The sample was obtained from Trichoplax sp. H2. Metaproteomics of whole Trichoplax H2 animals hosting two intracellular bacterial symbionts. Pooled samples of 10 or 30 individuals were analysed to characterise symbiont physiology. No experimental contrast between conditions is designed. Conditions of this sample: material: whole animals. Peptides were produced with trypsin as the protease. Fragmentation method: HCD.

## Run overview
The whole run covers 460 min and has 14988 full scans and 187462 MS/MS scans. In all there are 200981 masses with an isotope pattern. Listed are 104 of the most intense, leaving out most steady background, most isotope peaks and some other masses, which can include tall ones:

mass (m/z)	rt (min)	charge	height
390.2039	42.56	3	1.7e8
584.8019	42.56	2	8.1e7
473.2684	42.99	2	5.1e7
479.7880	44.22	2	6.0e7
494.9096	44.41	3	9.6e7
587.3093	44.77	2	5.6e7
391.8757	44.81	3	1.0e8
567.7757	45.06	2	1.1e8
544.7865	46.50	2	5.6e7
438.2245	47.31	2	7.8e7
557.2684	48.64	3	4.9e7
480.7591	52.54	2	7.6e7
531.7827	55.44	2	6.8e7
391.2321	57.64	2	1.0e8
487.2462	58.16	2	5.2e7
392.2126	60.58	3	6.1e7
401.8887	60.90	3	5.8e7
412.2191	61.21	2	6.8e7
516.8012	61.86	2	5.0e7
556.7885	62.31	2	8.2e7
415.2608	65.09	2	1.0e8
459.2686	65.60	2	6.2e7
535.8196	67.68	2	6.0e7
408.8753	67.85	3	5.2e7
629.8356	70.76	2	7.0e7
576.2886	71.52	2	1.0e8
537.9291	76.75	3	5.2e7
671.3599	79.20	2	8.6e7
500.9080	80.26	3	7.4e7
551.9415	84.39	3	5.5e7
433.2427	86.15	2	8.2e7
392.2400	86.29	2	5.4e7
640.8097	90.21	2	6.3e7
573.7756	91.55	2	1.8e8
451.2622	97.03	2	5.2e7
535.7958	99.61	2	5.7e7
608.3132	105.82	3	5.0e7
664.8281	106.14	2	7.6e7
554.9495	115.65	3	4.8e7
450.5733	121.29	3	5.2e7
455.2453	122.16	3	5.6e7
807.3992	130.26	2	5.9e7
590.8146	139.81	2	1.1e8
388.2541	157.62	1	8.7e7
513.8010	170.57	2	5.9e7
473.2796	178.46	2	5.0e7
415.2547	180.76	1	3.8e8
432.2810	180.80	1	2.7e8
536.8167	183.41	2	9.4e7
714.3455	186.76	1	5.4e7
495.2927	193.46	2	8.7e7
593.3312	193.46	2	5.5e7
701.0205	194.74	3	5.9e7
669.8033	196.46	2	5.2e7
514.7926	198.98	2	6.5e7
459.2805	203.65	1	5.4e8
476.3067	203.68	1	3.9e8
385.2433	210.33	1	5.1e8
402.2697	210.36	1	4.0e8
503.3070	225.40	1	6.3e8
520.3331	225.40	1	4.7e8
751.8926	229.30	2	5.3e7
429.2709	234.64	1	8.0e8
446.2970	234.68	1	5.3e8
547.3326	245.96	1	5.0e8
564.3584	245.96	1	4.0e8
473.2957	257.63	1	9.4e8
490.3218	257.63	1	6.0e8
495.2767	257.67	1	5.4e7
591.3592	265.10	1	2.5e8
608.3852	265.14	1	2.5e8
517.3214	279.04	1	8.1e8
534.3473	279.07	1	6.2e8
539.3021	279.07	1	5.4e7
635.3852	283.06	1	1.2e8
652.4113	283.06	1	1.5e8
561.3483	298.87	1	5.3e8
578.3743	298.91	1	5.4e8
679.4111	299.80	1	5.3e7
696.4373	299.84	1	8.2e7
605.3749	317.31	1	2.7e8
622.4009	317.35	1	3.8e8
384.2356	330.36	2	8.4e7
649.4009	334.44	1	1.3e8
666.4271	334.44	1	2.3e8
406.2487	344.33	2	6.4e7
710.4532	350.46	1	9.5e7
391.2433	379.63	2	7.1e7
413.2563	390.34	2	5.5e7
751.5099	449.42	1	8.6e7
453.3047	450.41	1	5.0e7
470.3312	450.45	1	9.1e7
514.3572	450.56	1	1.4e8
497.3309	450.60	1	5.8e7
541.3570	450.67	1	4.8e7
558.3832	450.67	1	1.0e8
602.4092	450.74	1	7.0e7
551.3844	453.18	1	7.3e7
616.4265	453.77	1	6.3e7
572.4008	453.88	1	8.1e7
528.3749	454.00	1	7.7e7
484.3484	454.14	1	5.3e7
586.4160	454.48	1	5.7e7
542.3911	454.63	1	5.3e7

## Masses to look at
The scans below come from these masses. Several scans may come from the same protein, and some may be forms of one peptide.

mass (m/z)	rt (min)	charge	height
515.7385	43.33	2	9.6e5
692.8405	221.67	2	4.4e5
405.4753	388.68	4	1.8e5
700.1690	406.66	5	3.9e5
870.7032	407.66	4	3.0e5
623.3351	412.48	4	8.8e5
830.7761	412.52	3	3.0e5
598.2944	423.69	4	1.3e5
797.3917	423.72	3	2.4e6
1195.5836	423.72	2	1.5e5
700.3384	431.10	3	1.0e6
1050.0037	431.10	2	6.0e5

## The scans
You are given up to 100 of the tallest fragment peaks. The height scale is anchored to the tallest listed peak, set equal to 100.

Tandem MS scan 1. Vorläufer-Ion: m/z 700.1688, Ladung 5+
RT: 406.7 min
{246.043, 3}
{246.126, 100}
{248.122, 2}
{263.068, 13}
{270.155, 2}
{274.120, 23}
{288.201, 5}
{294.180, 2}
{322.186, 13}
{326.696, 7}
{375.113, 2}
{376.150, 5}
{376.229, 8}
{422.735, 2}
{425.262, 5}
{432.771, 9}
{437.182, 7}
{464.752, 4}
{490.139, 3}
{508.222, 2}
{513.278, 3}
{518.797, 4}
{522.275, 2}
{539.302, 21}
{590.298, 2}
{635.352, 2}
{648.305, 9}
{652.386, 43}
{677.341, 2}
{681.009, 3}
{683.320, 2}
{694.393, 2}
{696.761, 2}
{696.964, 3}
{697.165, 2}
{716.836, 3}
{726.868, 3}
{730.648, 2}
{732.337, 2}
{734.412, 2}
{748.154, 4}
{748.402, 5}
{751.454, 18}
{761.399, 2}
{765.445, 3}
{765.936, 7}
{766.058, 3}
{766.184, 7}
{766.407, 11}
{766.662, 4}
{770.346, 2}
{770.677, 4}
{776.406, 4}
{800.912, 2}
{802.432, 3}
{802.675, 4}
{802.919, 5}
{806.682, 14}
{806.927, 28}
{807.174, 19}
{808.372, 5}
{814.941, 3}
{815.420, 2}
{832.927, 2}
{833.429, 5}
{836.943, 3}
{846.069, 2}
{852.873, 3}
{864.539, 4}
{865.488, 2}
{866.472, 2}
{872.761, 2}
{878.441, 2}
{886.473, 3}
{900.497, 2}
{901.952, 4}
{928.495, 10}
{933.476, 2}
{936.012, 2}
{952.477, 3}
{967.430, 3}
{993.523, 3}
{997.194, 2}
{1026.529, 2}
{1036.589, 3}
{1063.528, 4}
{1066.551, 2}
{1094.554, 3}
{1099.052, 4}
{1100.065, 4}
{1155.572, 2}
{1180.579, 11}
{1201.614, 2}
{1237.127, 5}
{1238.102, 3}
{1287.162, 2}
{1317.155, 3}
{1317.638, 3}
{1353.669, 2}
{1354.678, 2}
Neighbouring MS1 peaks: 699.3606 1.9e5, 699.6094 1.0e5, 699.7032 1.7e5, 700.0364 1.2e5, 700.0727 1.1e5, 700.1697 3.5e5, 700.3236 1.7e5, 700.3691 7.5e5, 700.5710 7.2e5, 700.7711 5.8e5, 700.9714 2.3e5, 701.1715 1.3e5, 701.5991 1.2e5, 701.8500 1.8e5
Putative peptide: C[Carbamidomethyl]IYAAQRPQLPPVVTHNVVDSDGDLVLNHIR - near certain, 99%
Protein: Glycogen [starch] synthase (TRIADDRAFT_20144, B3RJN2, Trichoplax adhaerens)
Interpreted peaks: 246.13 a2; 270.16 y4^2; 274.12 b2; 288.20 y2; 294.18 internal PPV; 326.70 y5^2; 375.11 internal DSDG; 376.23 y6^2; 425.26 y3; 432.77 y7^2; 437.18 b3; 508.22 b4; 518.80 y9^2; 522.28 y4-NH3; 539.30 y4; 635.35 y5-NH3; 652.39 y5; 677.34 y12^2; 696.76 prec-NH3^5; 696.96 prec-NH3^5 M+1; 697.17 prec-NH3^5 M+2; 726.87 y13^2; 751.45 y6; 766.06 y21^3; 776.41 y14^2; 833.43 y15^2; 864.54 y7; 878.44 b24^3; 901.95 y16^2; 952.48 y17^2; 997.19 y27^3; 1036.59 y9; 1100.07 y20^2; 1201.61 b10; 1317.16 b24^2; 1353.67 y12; 1354.68 y12 M+1

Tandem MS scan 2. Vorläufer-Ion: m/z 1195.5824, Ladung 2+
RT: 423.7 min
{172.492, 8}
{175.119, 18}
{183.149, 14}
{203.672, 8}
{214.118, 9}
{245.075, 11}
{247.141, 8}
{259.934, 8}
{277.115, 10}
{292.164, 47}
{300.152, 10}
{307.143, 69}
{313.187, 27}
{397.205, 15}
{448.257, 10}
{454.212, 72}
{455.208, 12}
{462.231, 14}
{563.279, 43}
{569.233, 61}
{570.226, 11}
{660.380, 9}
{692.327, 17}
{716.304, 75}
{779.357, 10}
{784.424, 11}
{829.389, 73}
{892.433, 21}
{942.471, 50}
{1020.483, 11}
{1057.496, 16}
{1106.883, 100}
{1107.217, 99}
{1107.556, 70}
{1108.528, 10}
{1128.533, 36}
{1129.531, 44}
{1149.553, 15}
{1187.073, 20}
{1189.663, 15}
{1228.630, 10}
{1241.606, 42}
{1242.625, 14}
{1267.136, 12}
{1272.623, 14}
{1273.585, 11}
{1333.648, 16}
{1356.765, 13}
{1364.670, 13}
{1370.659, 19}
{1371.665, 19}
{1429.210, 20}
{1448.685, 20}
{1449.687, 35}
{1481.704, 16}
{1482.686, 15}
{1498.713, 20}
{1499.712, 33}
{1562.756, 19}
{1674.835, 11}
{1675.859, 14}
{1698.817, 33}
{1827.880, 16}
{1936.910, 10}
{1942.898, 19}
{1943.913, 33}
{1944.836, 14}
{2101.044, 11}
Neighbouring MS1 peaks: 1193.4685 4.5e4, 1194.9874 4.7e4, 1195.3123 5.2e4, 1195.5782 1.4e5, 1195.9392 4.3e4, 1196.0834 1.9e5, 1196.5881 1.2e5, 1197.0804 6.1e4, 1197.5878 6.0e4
Putative peptide: YKGVDESIQELADILFDFC[Carbamidomethyl]K - near certain, 99%
Protein: Glycogen [starch] synthase (TRIADDRAFT_20144, B3RJN2, Trichoplax adhaerens)
Interpreted peaks: 245.08 internal DE; 292.16 b2; 300.15 internal LAD; 307.14 y2; 448.26 b4; 454.21 y3; 563.28 b5; 569.23 y4; 692.33 b6; 716.30 y5; 779.36 b7; 829.39 y6; 892.43 b8; 942.47 y7; 1020.48 b9; 1057.50 y8; 1128.53 y9; 1129.53 y9 M+1; 1149.55 b10; 1187.07 prec-NH3^2; 1241.61 y10; 1333.65 b12; 1370.66 y11; 1371.67 y11 M+1; 1448.69 b13; 1481.70 y12-NH3; 1498.71 y12; 1499.71 y12 M+1; 1674.84 b15; 1698.82 y14; 1827.88 y15; 1936.91 b17; 1942.90 y16; 1943.91 y16 M+1

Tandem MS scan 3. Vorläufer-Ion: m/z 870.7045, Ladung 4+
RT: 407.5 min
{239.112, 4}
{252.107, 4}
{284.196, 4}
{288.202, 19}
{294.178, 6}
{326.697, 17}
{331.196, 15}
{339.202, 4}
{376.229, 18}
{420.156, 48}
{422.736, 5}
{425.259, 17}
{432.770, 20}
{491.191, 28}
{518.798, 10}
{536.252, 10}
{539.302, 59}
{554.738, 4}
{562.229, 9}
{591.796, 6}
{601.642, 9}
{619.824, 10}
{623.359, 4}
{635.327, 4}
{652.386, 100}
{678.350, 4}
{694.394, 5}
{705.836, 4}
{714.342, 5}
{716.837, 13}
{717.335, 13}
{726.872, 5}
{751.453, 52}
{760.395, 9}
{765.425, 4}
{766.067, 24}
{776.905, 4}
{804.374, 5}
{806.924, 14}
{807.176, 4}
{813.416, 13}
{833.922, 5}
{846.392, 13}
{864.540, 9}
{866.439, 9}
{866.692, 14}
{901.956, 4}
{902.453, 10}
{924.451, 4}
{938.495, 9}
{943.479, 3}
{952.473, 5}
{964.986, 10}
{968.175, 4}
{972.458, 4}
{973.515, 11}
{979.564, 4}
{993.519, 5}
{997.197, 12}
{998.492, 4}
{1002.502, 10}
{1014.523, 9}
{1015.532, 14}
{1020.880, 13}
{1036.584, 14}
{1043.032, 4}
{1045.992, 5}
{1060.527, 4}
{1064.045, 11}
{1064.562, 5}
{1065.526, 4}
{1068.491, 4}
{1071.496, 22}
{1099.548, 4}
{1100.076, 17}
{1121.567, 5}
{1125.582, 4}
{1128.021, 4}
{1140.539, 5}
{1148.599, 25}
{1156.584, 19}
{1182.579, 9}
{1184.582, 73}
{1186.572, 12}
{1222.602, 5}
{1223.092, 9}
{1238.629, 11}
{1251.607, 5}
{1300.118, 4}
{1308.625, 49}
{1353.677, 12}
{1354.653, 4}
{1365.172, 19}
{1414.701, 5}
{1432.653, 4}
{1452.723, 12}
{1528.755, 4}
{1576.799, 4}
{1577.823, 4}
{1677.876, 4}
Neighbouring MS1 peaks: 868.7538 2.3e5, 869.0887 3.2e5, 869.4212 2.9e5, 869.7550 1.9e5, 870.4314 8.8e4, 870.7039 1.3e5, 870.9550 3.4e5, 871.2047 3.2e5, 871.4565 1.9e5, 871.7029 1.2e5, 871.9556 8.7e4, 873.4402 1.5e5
Compared with scan 1, the neutral mass is about 17.02 Da lighter. Shared peaks include scan 1's y9^2, y12, y13^2, y16^2, y17^2, y20^2, y21^3 and y27^3. Shifted by that mass, divided by the ion's charge: scan 1's b3 to 420.16, b4 to 491.19, b10 to 1184.58, b24^2 to 1308.63.
Putative peptide: C[Pyro-carbamidomethyl]IYAAQRPQLPPVVTHNVVDSDGDLVLNHIR - likely, 70%
Protein: Glycogen [starch] synthase (TRIADDRAFT_20144, B3RJN2, Trichoplax adhaerens), if the peptide is right
Interpreted peaks: 239.11 internal TH; 252.11 internal HN; 288.20 y2; 294.18 internal PPV; 326.70 y5^2; 339.20 internal PQL; 376.23 y6^2; 420.16 b3; 425.26 y3; 432.77 y7^2; 491.19 b4; 518.80 y9^2; 536.25 b9^2; 539.30 y4; 562.23 b5; 601.64 y16^3; 619.82 y11^2; 635.33 y17^3; 652.39 y5; 726.87 y13^2; 751.45 y6; 766.07 y21^3; 846.39 b7; 864.54 y7; 866.44 prec-NH3^4; 866.69 prec-NH3^4 M+1; 901.96 y16^2; 902.45 y16^2 M+1; 943.48 b26^3; 952.47 y17^2; 964.99 b17^2; 973.52 y26^3; 979.56 y8; 997.20 y27^3; 1014.52 b18^2; 1020.88 y28^3; 1036.58 y9; 1043.03 y19-NH3^2; 1064.05 b19^2; 1071.50 b9; 1100.08 y20^2; 1121.57 b20^2; 1148.60 y21^2; 1156.58 b21-NH3^2; 1184.58 b10; 1222.60 b22^2; 1238.63 y11; 1300.12 b24-NH3^2; 1308.63 b24^2; 1353.68 y12; 1365.17 b25^2; 1414.70 b26^2; 1452.72 y13; 1576.80 b14; 1677.88 b15

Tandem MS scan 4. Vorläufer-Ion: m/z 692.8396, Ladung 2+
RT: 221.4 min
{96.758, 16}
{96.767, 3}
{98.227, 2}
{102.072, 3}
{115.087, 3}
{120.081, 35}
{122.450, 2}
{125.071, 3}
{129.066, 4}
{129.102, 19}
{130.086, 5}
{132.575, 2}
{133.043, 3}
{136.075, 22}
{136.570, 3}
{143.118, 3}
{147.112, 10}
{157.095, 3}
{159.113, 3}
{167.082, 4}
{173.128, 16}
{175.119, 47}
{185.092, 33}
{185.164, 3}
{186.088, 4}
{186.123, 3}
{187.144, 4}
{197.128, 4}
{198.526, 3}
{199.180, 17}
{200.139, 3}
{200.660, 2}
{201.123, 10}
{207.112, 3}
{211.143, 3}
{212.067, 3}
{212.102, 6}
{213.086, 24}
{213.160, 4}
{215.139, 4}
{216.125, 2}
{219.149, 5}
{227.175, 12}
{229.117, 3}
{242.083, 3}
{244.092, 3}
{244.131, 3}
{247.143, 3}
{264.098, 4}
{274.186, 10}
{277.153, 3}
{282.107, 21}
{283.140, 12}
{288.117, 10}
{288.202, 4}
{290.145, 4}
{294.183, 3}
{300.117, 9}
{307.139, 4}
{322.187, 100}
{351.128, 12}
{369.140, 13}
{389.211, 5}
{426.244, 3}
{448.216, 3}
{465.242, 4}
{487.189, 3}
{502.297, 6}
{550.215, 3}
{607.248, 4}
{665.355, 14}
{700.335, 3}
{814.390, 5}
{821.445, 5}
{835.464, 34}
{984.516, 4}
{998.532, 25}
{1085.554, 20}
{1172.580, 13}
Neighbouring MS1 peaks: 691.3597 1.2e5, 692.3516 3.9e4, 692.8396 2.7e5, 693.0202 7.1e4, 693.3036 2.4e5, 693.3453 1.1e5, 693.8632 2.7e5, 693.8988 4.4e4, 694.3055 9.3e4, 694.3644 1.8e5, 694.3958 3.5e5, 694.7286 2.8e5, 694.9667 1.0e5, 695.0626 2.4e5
Putative peptide: DPSSYGIYIVDR - near certain, 99%
Protein: Glycogen [starch] synthase (TRIADDRAFT_20144, B3RJN2, Trichoplax adhaerens)
Interpreted peaks: 136.08 imm(Y); 175.12 y1; 185.09 a2; 213.09 b2; 282.11 b3-H2O; 290.15 y2; 300.12 b3; 369.14 b4-H2O; 389.21 y3; 502.30 y4; 550.22 b5; 665.36 y5; 835.46 y7; 998.53 y8; 1085.55 y9; 1172.58 y10

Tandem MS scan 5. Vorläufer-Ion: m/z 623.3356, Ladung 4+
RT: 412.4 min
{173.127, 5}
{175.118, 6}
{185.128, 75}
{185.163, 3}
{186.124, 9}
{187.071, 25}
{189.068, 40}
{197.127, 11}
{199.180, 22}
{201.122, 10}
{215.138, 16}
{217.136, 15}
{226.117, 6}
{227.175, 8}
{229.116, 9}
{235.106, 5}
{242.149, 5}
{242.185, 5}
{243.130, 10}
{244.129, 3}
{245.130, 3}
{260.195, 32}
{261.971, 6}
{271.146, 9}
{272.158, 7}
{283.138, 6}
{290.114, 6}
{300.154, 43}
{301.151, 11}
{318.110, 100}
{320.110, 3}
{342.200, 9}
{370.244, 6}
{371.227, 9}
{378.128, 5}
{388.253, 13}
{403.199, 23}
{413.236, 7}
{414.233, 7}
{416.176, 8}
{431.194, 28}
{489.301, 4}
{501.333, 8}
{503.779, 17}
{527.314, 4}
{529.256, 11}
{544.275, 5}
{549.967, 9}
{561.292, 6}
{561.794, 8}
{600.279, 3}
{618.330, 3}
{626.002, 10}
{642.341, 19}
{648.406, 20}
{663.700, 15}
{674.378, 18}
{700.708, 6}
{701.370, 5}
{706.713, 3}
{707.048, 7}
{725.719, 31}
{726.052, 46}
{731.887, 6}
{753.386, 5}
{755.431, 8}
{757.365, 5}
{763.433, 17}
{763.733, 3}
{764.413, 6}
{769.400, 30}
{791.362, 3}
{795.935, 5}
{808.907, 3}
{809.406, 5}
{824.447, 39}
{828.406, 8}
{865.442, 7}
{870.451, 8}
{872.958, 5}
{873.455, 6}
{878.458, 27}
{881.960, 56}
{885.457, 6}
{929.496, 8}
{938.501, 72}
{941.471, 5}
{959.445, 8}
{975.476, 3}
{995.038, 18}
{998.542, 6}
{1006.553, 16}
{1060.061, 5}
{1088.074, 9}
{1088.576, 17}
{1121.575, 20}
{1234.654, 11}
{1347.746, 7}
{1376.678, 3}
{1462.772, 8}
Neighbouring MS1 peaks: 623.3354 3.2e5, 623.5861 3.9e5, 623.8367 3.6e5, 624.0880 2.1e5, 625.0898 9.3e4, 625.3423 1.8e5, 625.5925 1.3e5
Putative peptide: ALMGEIIDGKDLLDKDDFLQLK - near certain, 99%
Protein: Glycogen [starch] synthase (TRIADDRAFT_20144, B3RJN2, Trichoplax adhaerens)
Interpreted peaks: 185.13 b2; 186.12 internal GK; 187.07 internal GE; 189.07 internal MG; 199.18 internal II-CO; 201.12 internal ID-CO; 215.14 internal EI-CO; 217.14 internal LM-CO; 227.18 internal II; 229.12 internal ID; 242.15 internal LQ; 242.19 y2-H2O; 243.13 internal EI; 244.13 internal KD; 245.13 internal LM; 260.20 y2; 300.15 internal GEI; 301.15 internal DGK; 318.11 internal MGE; 342.20 internal IID; 370.24 y3-H2O; 371.23 y3-NH3; 378.13 internal DDF; 388.25 y3; 413.24 internal GEII; 414.23 internal IDGK; 416.18 internal DGKD; 431.19 internal LMGE; 501.33 y4; 503.78 y8^2; 549.97 y14^3; 561.29 y9^2; 561.79 y9^2 M+1; 626.00 y16^3; 648.41 y5; 663.70 y17^3; 674.38 y11^2; 706.71 y18^3; 725.72 y19^3; 726.05 y19^3 M+1; 731.89 y12^2; 763.43 y6; 769.40 y20^3; 795.94 y13^2; 824.45 y14^2; 872.96 y15-H2O^2; 873.46 y15-NH3^2; 878.46 y7; 881.96 y15^2; 929.50 y16-H2O^2; 938.50 y16^2; 995.04 y17^2; 1006.55 y8; 1088.07 y19^2; 1088.58 y19^2 M+1; 1121.58 y9; 1234.65 y10; 1347.75 y11; 1462.77 y12

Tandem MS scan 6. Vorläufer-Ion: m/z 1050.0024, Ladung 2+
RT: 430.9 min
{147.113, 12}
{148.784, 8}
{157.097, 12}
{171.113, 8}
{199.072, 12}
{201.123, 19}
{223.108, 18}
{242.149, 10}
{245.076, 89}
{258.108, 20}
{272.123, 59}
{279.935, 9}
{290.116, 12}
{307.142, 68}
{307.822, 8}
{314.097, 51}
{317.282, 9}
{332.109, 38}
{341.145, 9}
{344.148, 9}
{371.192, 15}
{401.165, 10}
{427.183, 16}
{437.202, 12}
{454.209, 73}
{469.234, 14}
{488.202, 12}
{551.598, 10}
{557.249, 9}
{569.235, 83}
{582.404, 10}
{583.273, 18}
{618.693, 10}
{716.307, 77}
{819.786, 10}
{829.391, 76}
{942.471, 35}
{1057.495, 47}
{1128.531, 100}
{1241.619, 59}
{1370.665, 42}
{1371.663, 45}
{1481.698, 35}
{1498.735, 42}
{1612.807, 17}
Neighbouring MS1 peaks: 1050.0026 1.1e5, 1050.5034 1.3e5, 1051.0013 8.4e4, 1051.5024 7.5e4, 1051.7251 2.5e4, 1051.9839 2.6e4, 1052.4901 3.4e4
Against scan 2, this peptide measures about 291.16 Da lighter. Recurring here: scan 2's y5, y6, y7, y8, y9, y10, y11 and y12. Moved by the same mass: scan 2's b4 to 157.10 (b2 here), b5 to 272.12 (b3 here), b6 to 401.17 (b4 here), b7 to 488.20 (b5 here).
Putative peptide: GVDESIQELADILFDFC[Carbamidomethyl]K - near certain, 99%
Protein: Glycogen [starch] synthase (TRIADDRAFT_20144, B3RJN2, Trichoplax adhaerens)
Interpreted peaks: 147.11 y1; 157.10 b2; 201.12 internal SI; 242.15 internal IQ; 245.08 internal DE; 258.11 internal QE; 272.12 b3; 290.12 y2-NH3; 307.14 y2; 314.10 internal DES-H2O; 332.11 internal DES; 371.19 internal IQE; 401.17 b4; 454.21 y3; 488.20 b5; 569.24 y4; 583.27 b6-H2O; 716.31 y5; 829.39 y6; 942.47 y7; 1057.50 y8; 1128.53 y9; 1241.62 y10; 1370.67 y11; 1371.66 y11 M+1; 1481.70 y12-NH3; 1498.74 y12

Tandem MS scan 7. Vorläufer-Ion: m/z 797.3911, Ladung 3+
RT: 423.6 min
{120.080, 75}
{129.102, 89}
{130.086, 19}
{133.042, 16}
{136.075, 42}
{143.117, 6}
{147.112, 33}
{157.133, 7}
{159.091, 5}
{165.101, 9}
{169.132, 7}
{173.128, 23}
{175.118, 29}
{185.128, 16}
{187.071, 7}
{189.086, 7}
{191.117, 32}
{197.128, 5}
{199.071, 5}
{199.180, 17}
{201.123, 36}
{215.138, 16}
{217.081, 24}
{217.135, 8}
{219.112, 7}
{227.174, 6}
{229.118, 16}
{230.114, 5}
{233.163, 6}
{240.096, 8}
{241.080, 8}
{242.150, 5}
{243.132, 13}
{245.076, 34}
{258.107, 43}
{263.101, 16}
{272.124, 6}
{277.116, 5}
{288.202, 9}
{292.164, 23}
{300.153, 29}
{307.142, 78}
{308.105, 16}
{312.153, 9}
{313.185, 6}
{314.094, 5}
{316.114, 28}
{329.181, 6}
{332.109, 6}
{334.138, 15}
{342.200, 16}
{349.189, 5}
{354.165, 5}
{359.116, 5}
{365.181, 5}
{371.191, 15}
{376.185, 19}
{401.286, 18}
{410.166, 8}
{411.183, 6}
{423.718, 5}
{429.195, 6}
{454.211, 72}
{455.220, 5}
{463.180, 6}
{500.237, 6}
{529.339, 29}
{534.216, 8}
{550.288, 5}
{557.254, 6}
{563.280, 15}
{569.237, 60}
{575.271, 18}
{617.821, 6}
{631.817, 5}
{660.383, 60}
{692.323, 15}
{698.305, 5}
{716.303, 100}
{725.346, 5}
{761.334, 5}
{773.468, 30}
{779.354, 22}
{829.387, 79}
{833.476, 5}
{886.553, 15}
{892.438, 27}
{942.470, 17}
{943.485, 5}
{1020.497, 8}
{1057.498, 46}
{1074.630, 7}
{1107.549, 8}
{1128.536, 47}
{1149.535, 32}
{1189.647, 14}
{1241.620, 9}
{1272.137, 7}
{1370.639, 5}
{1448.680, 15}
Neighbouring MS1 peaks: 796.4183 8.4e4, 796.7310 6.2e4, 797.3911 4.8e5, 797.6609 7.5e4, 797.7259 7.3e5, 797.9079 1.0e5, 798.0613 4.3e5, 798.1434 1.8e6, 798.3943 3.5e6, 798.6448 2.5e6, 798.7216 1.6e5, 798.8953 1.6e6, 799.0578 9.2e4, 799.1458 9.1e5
Same neutral mass as scan 2, at another charge and at about the same time. The peaks in common include that scan's y3, y4, y5, y6, y7, y8, y9 and y10.
Putative peptide: YKGVDESIQELADILFDFC[Carbamidomethyl]K - near certain, 99%
Protein: Glycogen [starch] synthase (TRIADDRAFT_20144, B3RJN2, Trichoplax adhaerens)
Interpreted peaks: 120.08 imm(F); 129.10 y1-H2O; 130.09 y1-NH3; 133.04 imm(C(cam)); 136.08 imm(Y); 147.11 y1; 157.13 internal LA-CO; 173.13 internal SI-CO; 185.13 internal LA; 187.07 internal AD; 189.09 internal ES-CO; 199.07 internal ES-H2O; 199.18 internal IL-CO; 201.12 internal SI; 215.14 internal EL-CO; 217.08 internal ES; 227.17 internal IL; 229.12 internal DI; 230.11 internal QE-CO; 240.10 internal QE-H2O; 242.15 internal IQ; 243.13 internal EL; 245.08 internal DE; 258.11 internal QE; 263.10 internal FD; 272.12 internal GVD; 292.16 b2; 300.15 internal LAD; 307.14 y2; 308.11 internal FC[Carbamidomethyl]; 329.18 internal SIQ; 332.11 internal DES; 342.20 internal DIL; 349.19 b3; 371.19 internal IQE; 376.19 internal LFD; 429.20 internal ELAD; 454.21 y3; 563.28 b5; 569.24 y4; 575.27 b10^2; 631.82 b11^2; 692.32 b6; 716.30 y5; 779.35 b7; 829.39 y6; 892.44 b8; 942.47 y7; 1020.50 b9; 1057.50 y8; 1128.54 y9; 1149.54 b10; 1241.62 y10; 1448.68 b13
Probably co-isolated: AFDEAISELDSLSEDSYKDSTLIMQLLR/4 at m/z 798.14, with 175.12 y1; 219.11 b2; 288.20 y2; 334.14 b3; 401.29 y3; 463.18 b4; 534.22 b5; 660.38 y5; 773.47 y6; 886.55 y7; 1074.63 y9

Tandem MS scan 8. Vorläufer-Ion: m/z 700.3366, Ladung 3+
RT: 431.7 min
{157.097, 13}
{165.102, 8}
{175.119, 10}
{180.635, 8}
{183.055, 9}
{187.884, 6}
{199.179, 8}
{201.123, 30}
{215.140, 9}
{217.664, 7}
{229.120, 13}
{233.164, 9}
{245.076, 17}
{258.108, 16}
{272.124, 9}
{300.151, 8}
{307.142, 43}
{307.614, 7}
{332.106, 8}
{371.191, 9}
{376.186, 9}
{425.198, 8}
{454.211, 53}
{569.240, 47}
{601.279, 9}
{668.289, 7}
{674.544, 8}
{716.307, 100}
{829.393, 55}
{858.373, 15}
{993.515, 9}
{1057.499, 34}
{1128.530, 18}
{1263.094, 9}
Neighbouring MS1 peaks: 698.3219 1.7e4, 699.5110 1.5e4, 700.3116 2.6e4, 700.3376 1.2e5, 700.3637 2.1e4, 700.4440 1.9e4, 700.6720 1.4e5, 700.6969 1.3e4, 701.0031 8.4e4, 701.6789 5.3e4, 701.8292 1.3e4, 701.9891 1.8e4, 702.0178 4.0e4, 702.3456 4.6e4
The same neutral mass as scan 6, in a different charge state. Recurring here: that scan's b3, y2, y3, y4, y5, y6, y8 and y9.
Putative peptide: GVDESIQELADILFDFC[Carbamidomethyl]K - near certain, 99%
Protein: Glycogen [starch] synthase (TRIADDRAFT_20144, B3RJN2, Trichoplax adhaerens)
Interpreted peaks: 157.10 b2; 201.12 internal SI; 229.12 internal DI; 245.08 internal DE; 258.11 internal QE; 272.12 b3; 307.14 y2; 332.11 internal DES; 371.19 internal IQE; 376.19 internal LFD; 454.21 y3; 569.24 y4; 601.28 b6; 716.31 y5; 829.39 y6; 858.37 b8; 1057.50 y8; 1128.53 y9

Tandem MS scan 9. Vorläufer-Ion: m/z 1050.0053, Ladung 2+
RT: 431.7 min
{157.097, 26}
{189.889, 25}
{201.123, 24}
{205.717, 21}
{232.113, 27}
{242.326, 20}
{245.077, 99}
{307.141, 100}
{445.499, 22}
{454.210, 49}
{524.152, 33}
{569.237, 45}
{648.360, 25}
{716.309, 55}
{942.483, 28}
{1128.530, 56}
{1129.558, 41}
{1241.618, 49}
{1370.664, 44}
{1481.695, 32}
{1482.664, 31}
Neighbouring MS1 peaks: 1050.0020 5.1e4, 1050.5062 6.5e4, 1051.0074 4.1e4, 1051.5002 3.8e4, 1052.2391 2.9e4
Same precursor as scan 6. Recurring here: that scan's y2, y3, y4, y5, y7, y9, y10 and y11.
Putative peptide: GVDESIQELADILFDFC[Carbamidomethyl]K - near certain, 99%
Protein: Glycogen [starch] synthase (TRIADDRAFT_20144, B3RJN2, Trichoplax adhaerens)
Interpreted peaks: 157.10 b2; 201.12 internal SI; 245.08 internal DE; 307.14 y2; 454.21 y3; 569.24 y4; 716.31 y5; 942.48 y7; 1128.53 y9; 1241.62 y10; 1370.66 y11; 1481.70 y12-NH3

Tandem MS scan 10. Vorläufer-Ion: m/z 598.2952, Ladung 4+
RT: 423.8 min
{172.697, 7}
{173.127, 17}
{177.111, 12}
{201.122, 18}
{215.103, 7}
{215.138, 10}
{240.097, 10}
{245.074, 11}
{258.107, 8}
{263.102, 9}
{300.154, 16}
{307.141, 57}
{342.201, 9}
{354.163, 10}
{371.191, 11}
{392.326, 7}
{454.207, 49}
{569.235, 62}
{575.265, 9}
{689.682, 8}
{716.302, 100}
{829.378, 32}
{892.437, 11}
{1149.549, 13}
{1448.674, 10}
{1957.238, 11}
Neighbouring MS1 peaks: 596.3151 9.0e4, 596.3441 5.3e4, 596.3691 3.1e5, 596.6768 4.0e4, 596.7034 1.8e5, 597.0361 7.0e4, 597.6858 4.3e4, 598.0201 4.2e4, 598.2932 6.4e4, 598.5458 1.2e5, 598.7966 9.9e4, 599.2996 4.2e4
The same neutral mass as scan 7, in a different charge state and at about the same time. The peaks in common include that scan's b10, b10^2, b13, y2, y3, y4, y5 and y6.
Putative peptide: YKGVDESIQELADILFDFC[Carbamidomethyl]K - very likely, 90%
Protein: Glycogen [starch] synthase (TRIADDRAFT_20144, B3RJN2, Trichoplax adhaerens)
Interpreted peaks: 173.13 internal SI-CO; 201.12 internal SI; 240.10 internal QE-H2O; 245.07 internal DE; 258.11 internal QE; 263.10 internal FD; 300.15 internal LAD; 307.14 y2; 342.20 internal DIL; 371.19 internal IQE; 454.21 y3; 569.24 y4; 575.27 b10^2; 716.30 y5; 829.38 y6; 892.44 b8; 1149.55 b10; 1448.67 b13

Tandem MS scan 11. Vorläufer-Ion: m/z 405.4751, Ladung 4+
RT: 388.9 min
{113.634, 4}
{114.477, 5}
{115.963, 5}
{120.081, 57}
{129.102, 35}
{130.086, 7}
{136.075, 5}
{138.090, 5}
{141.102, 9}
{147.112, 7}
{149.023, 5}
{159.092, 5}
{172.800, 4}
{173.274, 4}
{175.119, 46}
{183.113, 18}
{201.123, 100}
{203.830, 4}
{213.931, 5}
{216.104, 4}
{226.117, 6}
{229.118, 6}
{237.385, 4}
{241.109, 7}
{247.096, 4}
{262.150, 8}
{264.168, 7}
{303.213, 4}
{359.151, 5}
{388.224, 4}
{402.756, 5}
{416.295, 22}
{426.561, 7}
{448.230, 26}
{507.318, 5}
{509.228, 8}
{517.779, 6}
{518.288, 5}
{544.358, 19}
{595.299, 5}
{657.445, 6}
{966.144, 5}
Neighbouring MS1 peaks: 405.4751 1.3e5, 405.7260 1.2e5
Putative peptide: DLLDKDDFLQLKR - near certain, 99%
Protein: Glycogen [starch] synthase (TRIADDRAFT_20144, B3RJN2, Trichoplax adhaerens)
Interpreted peaks: 120.08 imm(F); 175.12 y1; 201.12 a2; 229.12 b2; 264.17 y4-NH3^2; 303.21 y2; 388.22 y9^3; 402.76 y6^2; 416.30 y3; 426.56 y10^3; 517.78 y8^2; 544.36 y4; 657.45 y5

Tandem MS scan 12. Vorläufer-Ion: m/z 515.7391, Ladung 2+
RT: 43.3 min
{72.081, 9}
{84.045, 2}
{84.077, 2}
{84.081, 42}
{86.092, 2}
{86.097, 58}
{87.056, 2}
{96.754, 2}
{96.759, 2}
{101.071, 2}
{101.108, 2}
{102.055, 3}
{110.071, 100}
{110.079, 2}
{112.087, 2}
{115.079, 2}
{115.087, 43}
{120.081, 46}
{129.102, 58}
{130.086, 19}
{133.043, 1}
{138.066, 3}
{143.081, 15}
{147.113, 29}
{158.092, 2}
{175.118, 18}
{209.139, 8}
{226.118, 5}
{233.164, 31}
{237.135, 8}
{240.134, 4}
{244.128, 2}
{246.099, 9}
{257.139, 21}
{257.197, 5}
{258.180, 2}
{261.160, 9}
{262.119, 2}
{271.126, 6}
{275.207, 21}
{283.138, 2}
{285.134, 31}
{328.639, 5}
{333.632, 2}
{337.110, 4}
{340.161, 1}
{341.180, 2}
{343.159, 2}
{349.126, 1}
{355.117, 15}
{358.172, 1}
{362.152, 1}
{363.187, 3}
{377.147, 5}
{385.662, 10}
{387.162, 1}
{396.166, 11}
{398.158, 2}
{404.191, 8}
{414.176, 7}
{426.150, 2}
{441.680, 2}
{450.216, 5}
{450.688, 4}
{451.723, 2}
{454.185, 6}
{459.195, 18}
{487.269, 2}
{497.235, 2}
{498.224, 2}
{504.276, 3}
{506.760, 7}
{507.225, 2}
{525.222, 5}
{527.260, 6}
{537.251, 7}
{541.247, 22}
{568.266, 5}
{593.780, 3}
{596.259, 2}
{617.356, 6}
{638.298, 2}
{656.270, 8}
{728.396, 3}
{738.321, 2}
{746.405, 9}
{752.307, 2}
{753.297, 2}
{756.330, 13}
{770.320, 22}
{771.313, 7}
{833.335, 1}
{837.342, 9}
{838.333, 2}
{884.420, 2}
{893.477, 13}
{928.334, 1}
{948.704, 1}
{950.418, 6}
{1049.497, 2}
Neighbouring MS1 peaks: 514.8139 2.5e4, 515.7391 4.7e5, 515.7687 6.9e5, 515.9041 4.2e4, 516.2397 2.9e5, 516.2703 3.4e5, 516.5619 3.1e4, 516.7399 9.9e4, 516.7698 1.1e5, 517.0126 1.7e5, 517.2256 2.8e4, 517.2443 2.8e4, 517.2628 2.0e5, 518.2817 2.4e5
Putative peptide: LFNDHNDR - near certain, 99%
Protein: Glycogen [starch] synthase (TRIADDRAFT_20144, B3RJN2, Trichoplax adhaerens)
Interpreted peaks: 86.10 imm(L/I); 87.06 imm(N); 110.07 imm(H); 112.09 imm(R-NH3); 120.08 imm(F); 158.09 y1-NH3; 175.12 y1; 233.16 a2; 261.16 b2; 262.12 y4-H2O^2; 271.13 y4^2; 328.64 y5^2; 358.17 b3-NH3; 377.15 y6-NH3^2; 385.66 y6^2; 387.16 y3-NH3; 404.19 y3; 450.69 y7-NH3^2; 459.20 y7^2; 507.23 prec-NH3^2; 541.25 y4; 656.27 y5; 752.31 y6-H2O; 753.30 y6-NH3; 770.32 y6
Probably co-isolated: HFELGGDKK/2 at m/z 515.77, with 147.11 y1; 275.21 y2; 285.13 b2; 414.18 b3; 504.28 y5; 527.26 b4; 617.36 y6; 746.41 y7; 756.33 b7; 884.42 b8; 893.48 y8

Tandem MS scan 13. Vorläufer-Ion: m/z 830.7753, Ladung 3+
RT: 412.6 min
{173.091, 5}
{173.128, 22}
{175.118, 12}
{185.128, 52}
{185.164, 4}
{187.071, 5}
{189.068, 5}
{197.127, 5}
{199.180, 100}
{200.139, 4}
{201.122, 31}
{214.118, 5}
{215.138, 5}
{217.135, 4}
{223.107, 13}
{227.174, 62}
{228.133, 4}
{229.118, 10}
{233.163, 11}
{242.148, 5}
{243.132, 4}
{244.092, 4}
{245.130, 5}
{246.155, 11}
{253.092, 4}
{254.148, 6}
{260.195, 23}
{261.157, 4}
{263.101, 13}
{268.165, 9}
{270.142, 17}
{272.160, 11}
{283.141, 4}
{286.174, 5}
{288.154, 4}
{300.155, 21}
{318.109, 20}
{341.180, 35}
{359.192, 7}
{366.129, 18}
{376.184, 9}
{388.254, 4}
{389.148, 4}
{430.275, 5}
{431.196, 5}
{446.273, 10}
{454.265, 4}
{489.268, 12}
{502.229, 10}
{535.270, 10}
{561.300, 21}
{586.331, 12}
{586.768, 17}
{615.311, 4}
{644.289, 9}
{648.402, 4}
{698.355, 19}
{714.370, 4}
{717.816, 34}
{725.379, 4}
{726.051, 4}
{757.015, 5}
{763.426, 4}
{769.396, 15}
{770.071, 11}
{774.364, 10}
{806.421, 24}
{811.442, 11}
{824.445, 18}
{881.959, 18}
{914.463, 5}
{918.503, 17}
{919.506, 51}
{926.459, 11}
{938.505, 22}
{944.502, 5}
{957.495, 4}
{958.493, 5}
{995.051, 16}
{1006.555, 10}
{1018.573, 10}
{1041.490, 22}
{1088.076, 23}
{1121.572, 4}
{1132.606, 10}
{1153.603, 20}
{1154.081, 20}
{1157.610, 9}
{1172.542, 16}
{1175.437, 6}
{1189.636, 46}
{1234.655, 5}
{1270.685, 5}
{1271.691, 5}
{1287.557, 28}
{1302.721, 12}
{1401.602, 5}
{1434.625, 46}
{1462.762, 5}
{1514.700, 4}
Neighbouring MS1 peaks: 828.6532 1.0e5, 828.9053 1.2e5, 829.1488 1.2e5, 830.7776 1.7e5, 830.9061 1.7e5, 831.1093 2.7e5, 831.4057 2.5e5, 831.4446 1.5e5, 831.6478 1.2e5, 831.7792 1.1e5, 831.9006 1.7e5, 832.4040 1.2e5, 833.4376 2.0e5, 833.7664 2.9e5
Same neutral mass as scan 5, at another charge and at about the same time. Shared peaks include scan 5's y10, y12, y14^2, y15^2, y16^2, y17^2, y19^2 and y20^3.
Putative peptide: ALMGEIIDGKDLLDKDDFLQLK - near certain, 99%
Protein: Glycogen [starch] synthase (TRIADDRAFT_20144, B3RJN2, Trichoplax adhaerens)
Interpreted peaks: 185.13 b2; 260.20 y2; 388.25 y3; 502.23 b5; 561.30 y9^2; 615.31 b6; 648.40 y5; 763.43 y6; 769.40 y20^3; 824.45 y14^2; 881.96 y15^2; 938.51 y16^2; 995.05 y17^2; 1006.56 y8; 1088.08 y19^2; 1121.57 y9; 1153.60 y20^2; 1234.66 y10; 1462.76 y12

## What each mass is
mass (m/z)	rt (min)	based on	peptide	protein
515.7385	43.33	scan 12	LFNDHNDR	Glycogen [starch] synthase (B3RJN2)
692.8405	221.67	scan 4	DPSSYGIYIVDR	Glycogen [starch] synthase (B3RJN2)
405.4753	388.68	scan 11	DLLDKDDFLQLKR	Glycogen [starch] synthase (B3RJN2)
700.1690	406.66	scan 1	C[Carbamidomethyl]IYAAQRPQLPPVVTHNVVDSDGDLVLNHIR	Glycogen [starch] synthase (B3RJN2)
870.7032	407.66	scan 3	C[Pyro-carbamidomethyl]IYAAQRPQLPPVVTHNVVDSDGDLVLNHIR (uncertain)	Glycogen [starch] synthase (B3RJN2), if the peptide is right
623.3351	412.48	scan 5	ALMGEIIDGKDLLDKDDFLQLK	Glycogen [starch] synthase (B3RJN2)
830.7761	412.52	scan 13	ALMGEIIDGKDLLDKDDFLQLK	Glycogen [starch] synthase (B3RJN2)
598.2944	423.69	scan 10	YKGVDESIQELADILFDFC[Carbamidomethyl]K	Glycogen [starch] synthase (B3RJN2)
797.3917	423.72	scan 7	YKGVDESIQELADILFDFC[Carbamidomethyl]K	Glycogen [starch] synthase (B3RJN2)
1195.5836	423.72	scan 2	YKGVDESIQELADILFDFC[Carbamidomethyl]K	Glycogen [starch] synthase (B3RJN2)
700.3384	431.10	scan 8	GVDESIQELADILFDFC[Carbamidomethyl]K	Glycogen [starch] synthase (B3RJN2)
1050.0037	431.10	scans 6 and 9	GVDESIQELADILFDFC[Carbamidomethyl]K	Glycogen [starch] synthase (B3RJN2)

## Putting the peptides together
- Scans 1, 2, 4, 5, 6, 7, 8, 9, 10, 11, 12 and 13: 7 peptides of Glycogen [starch] synthase (TRIADDRAFT_20144, B3RJN2, Trichoplax adhaerens). These scans cover residues 396-449, 453-460, 532-543 and 545-564 of its 637 residues. Scan 3 may belong here too.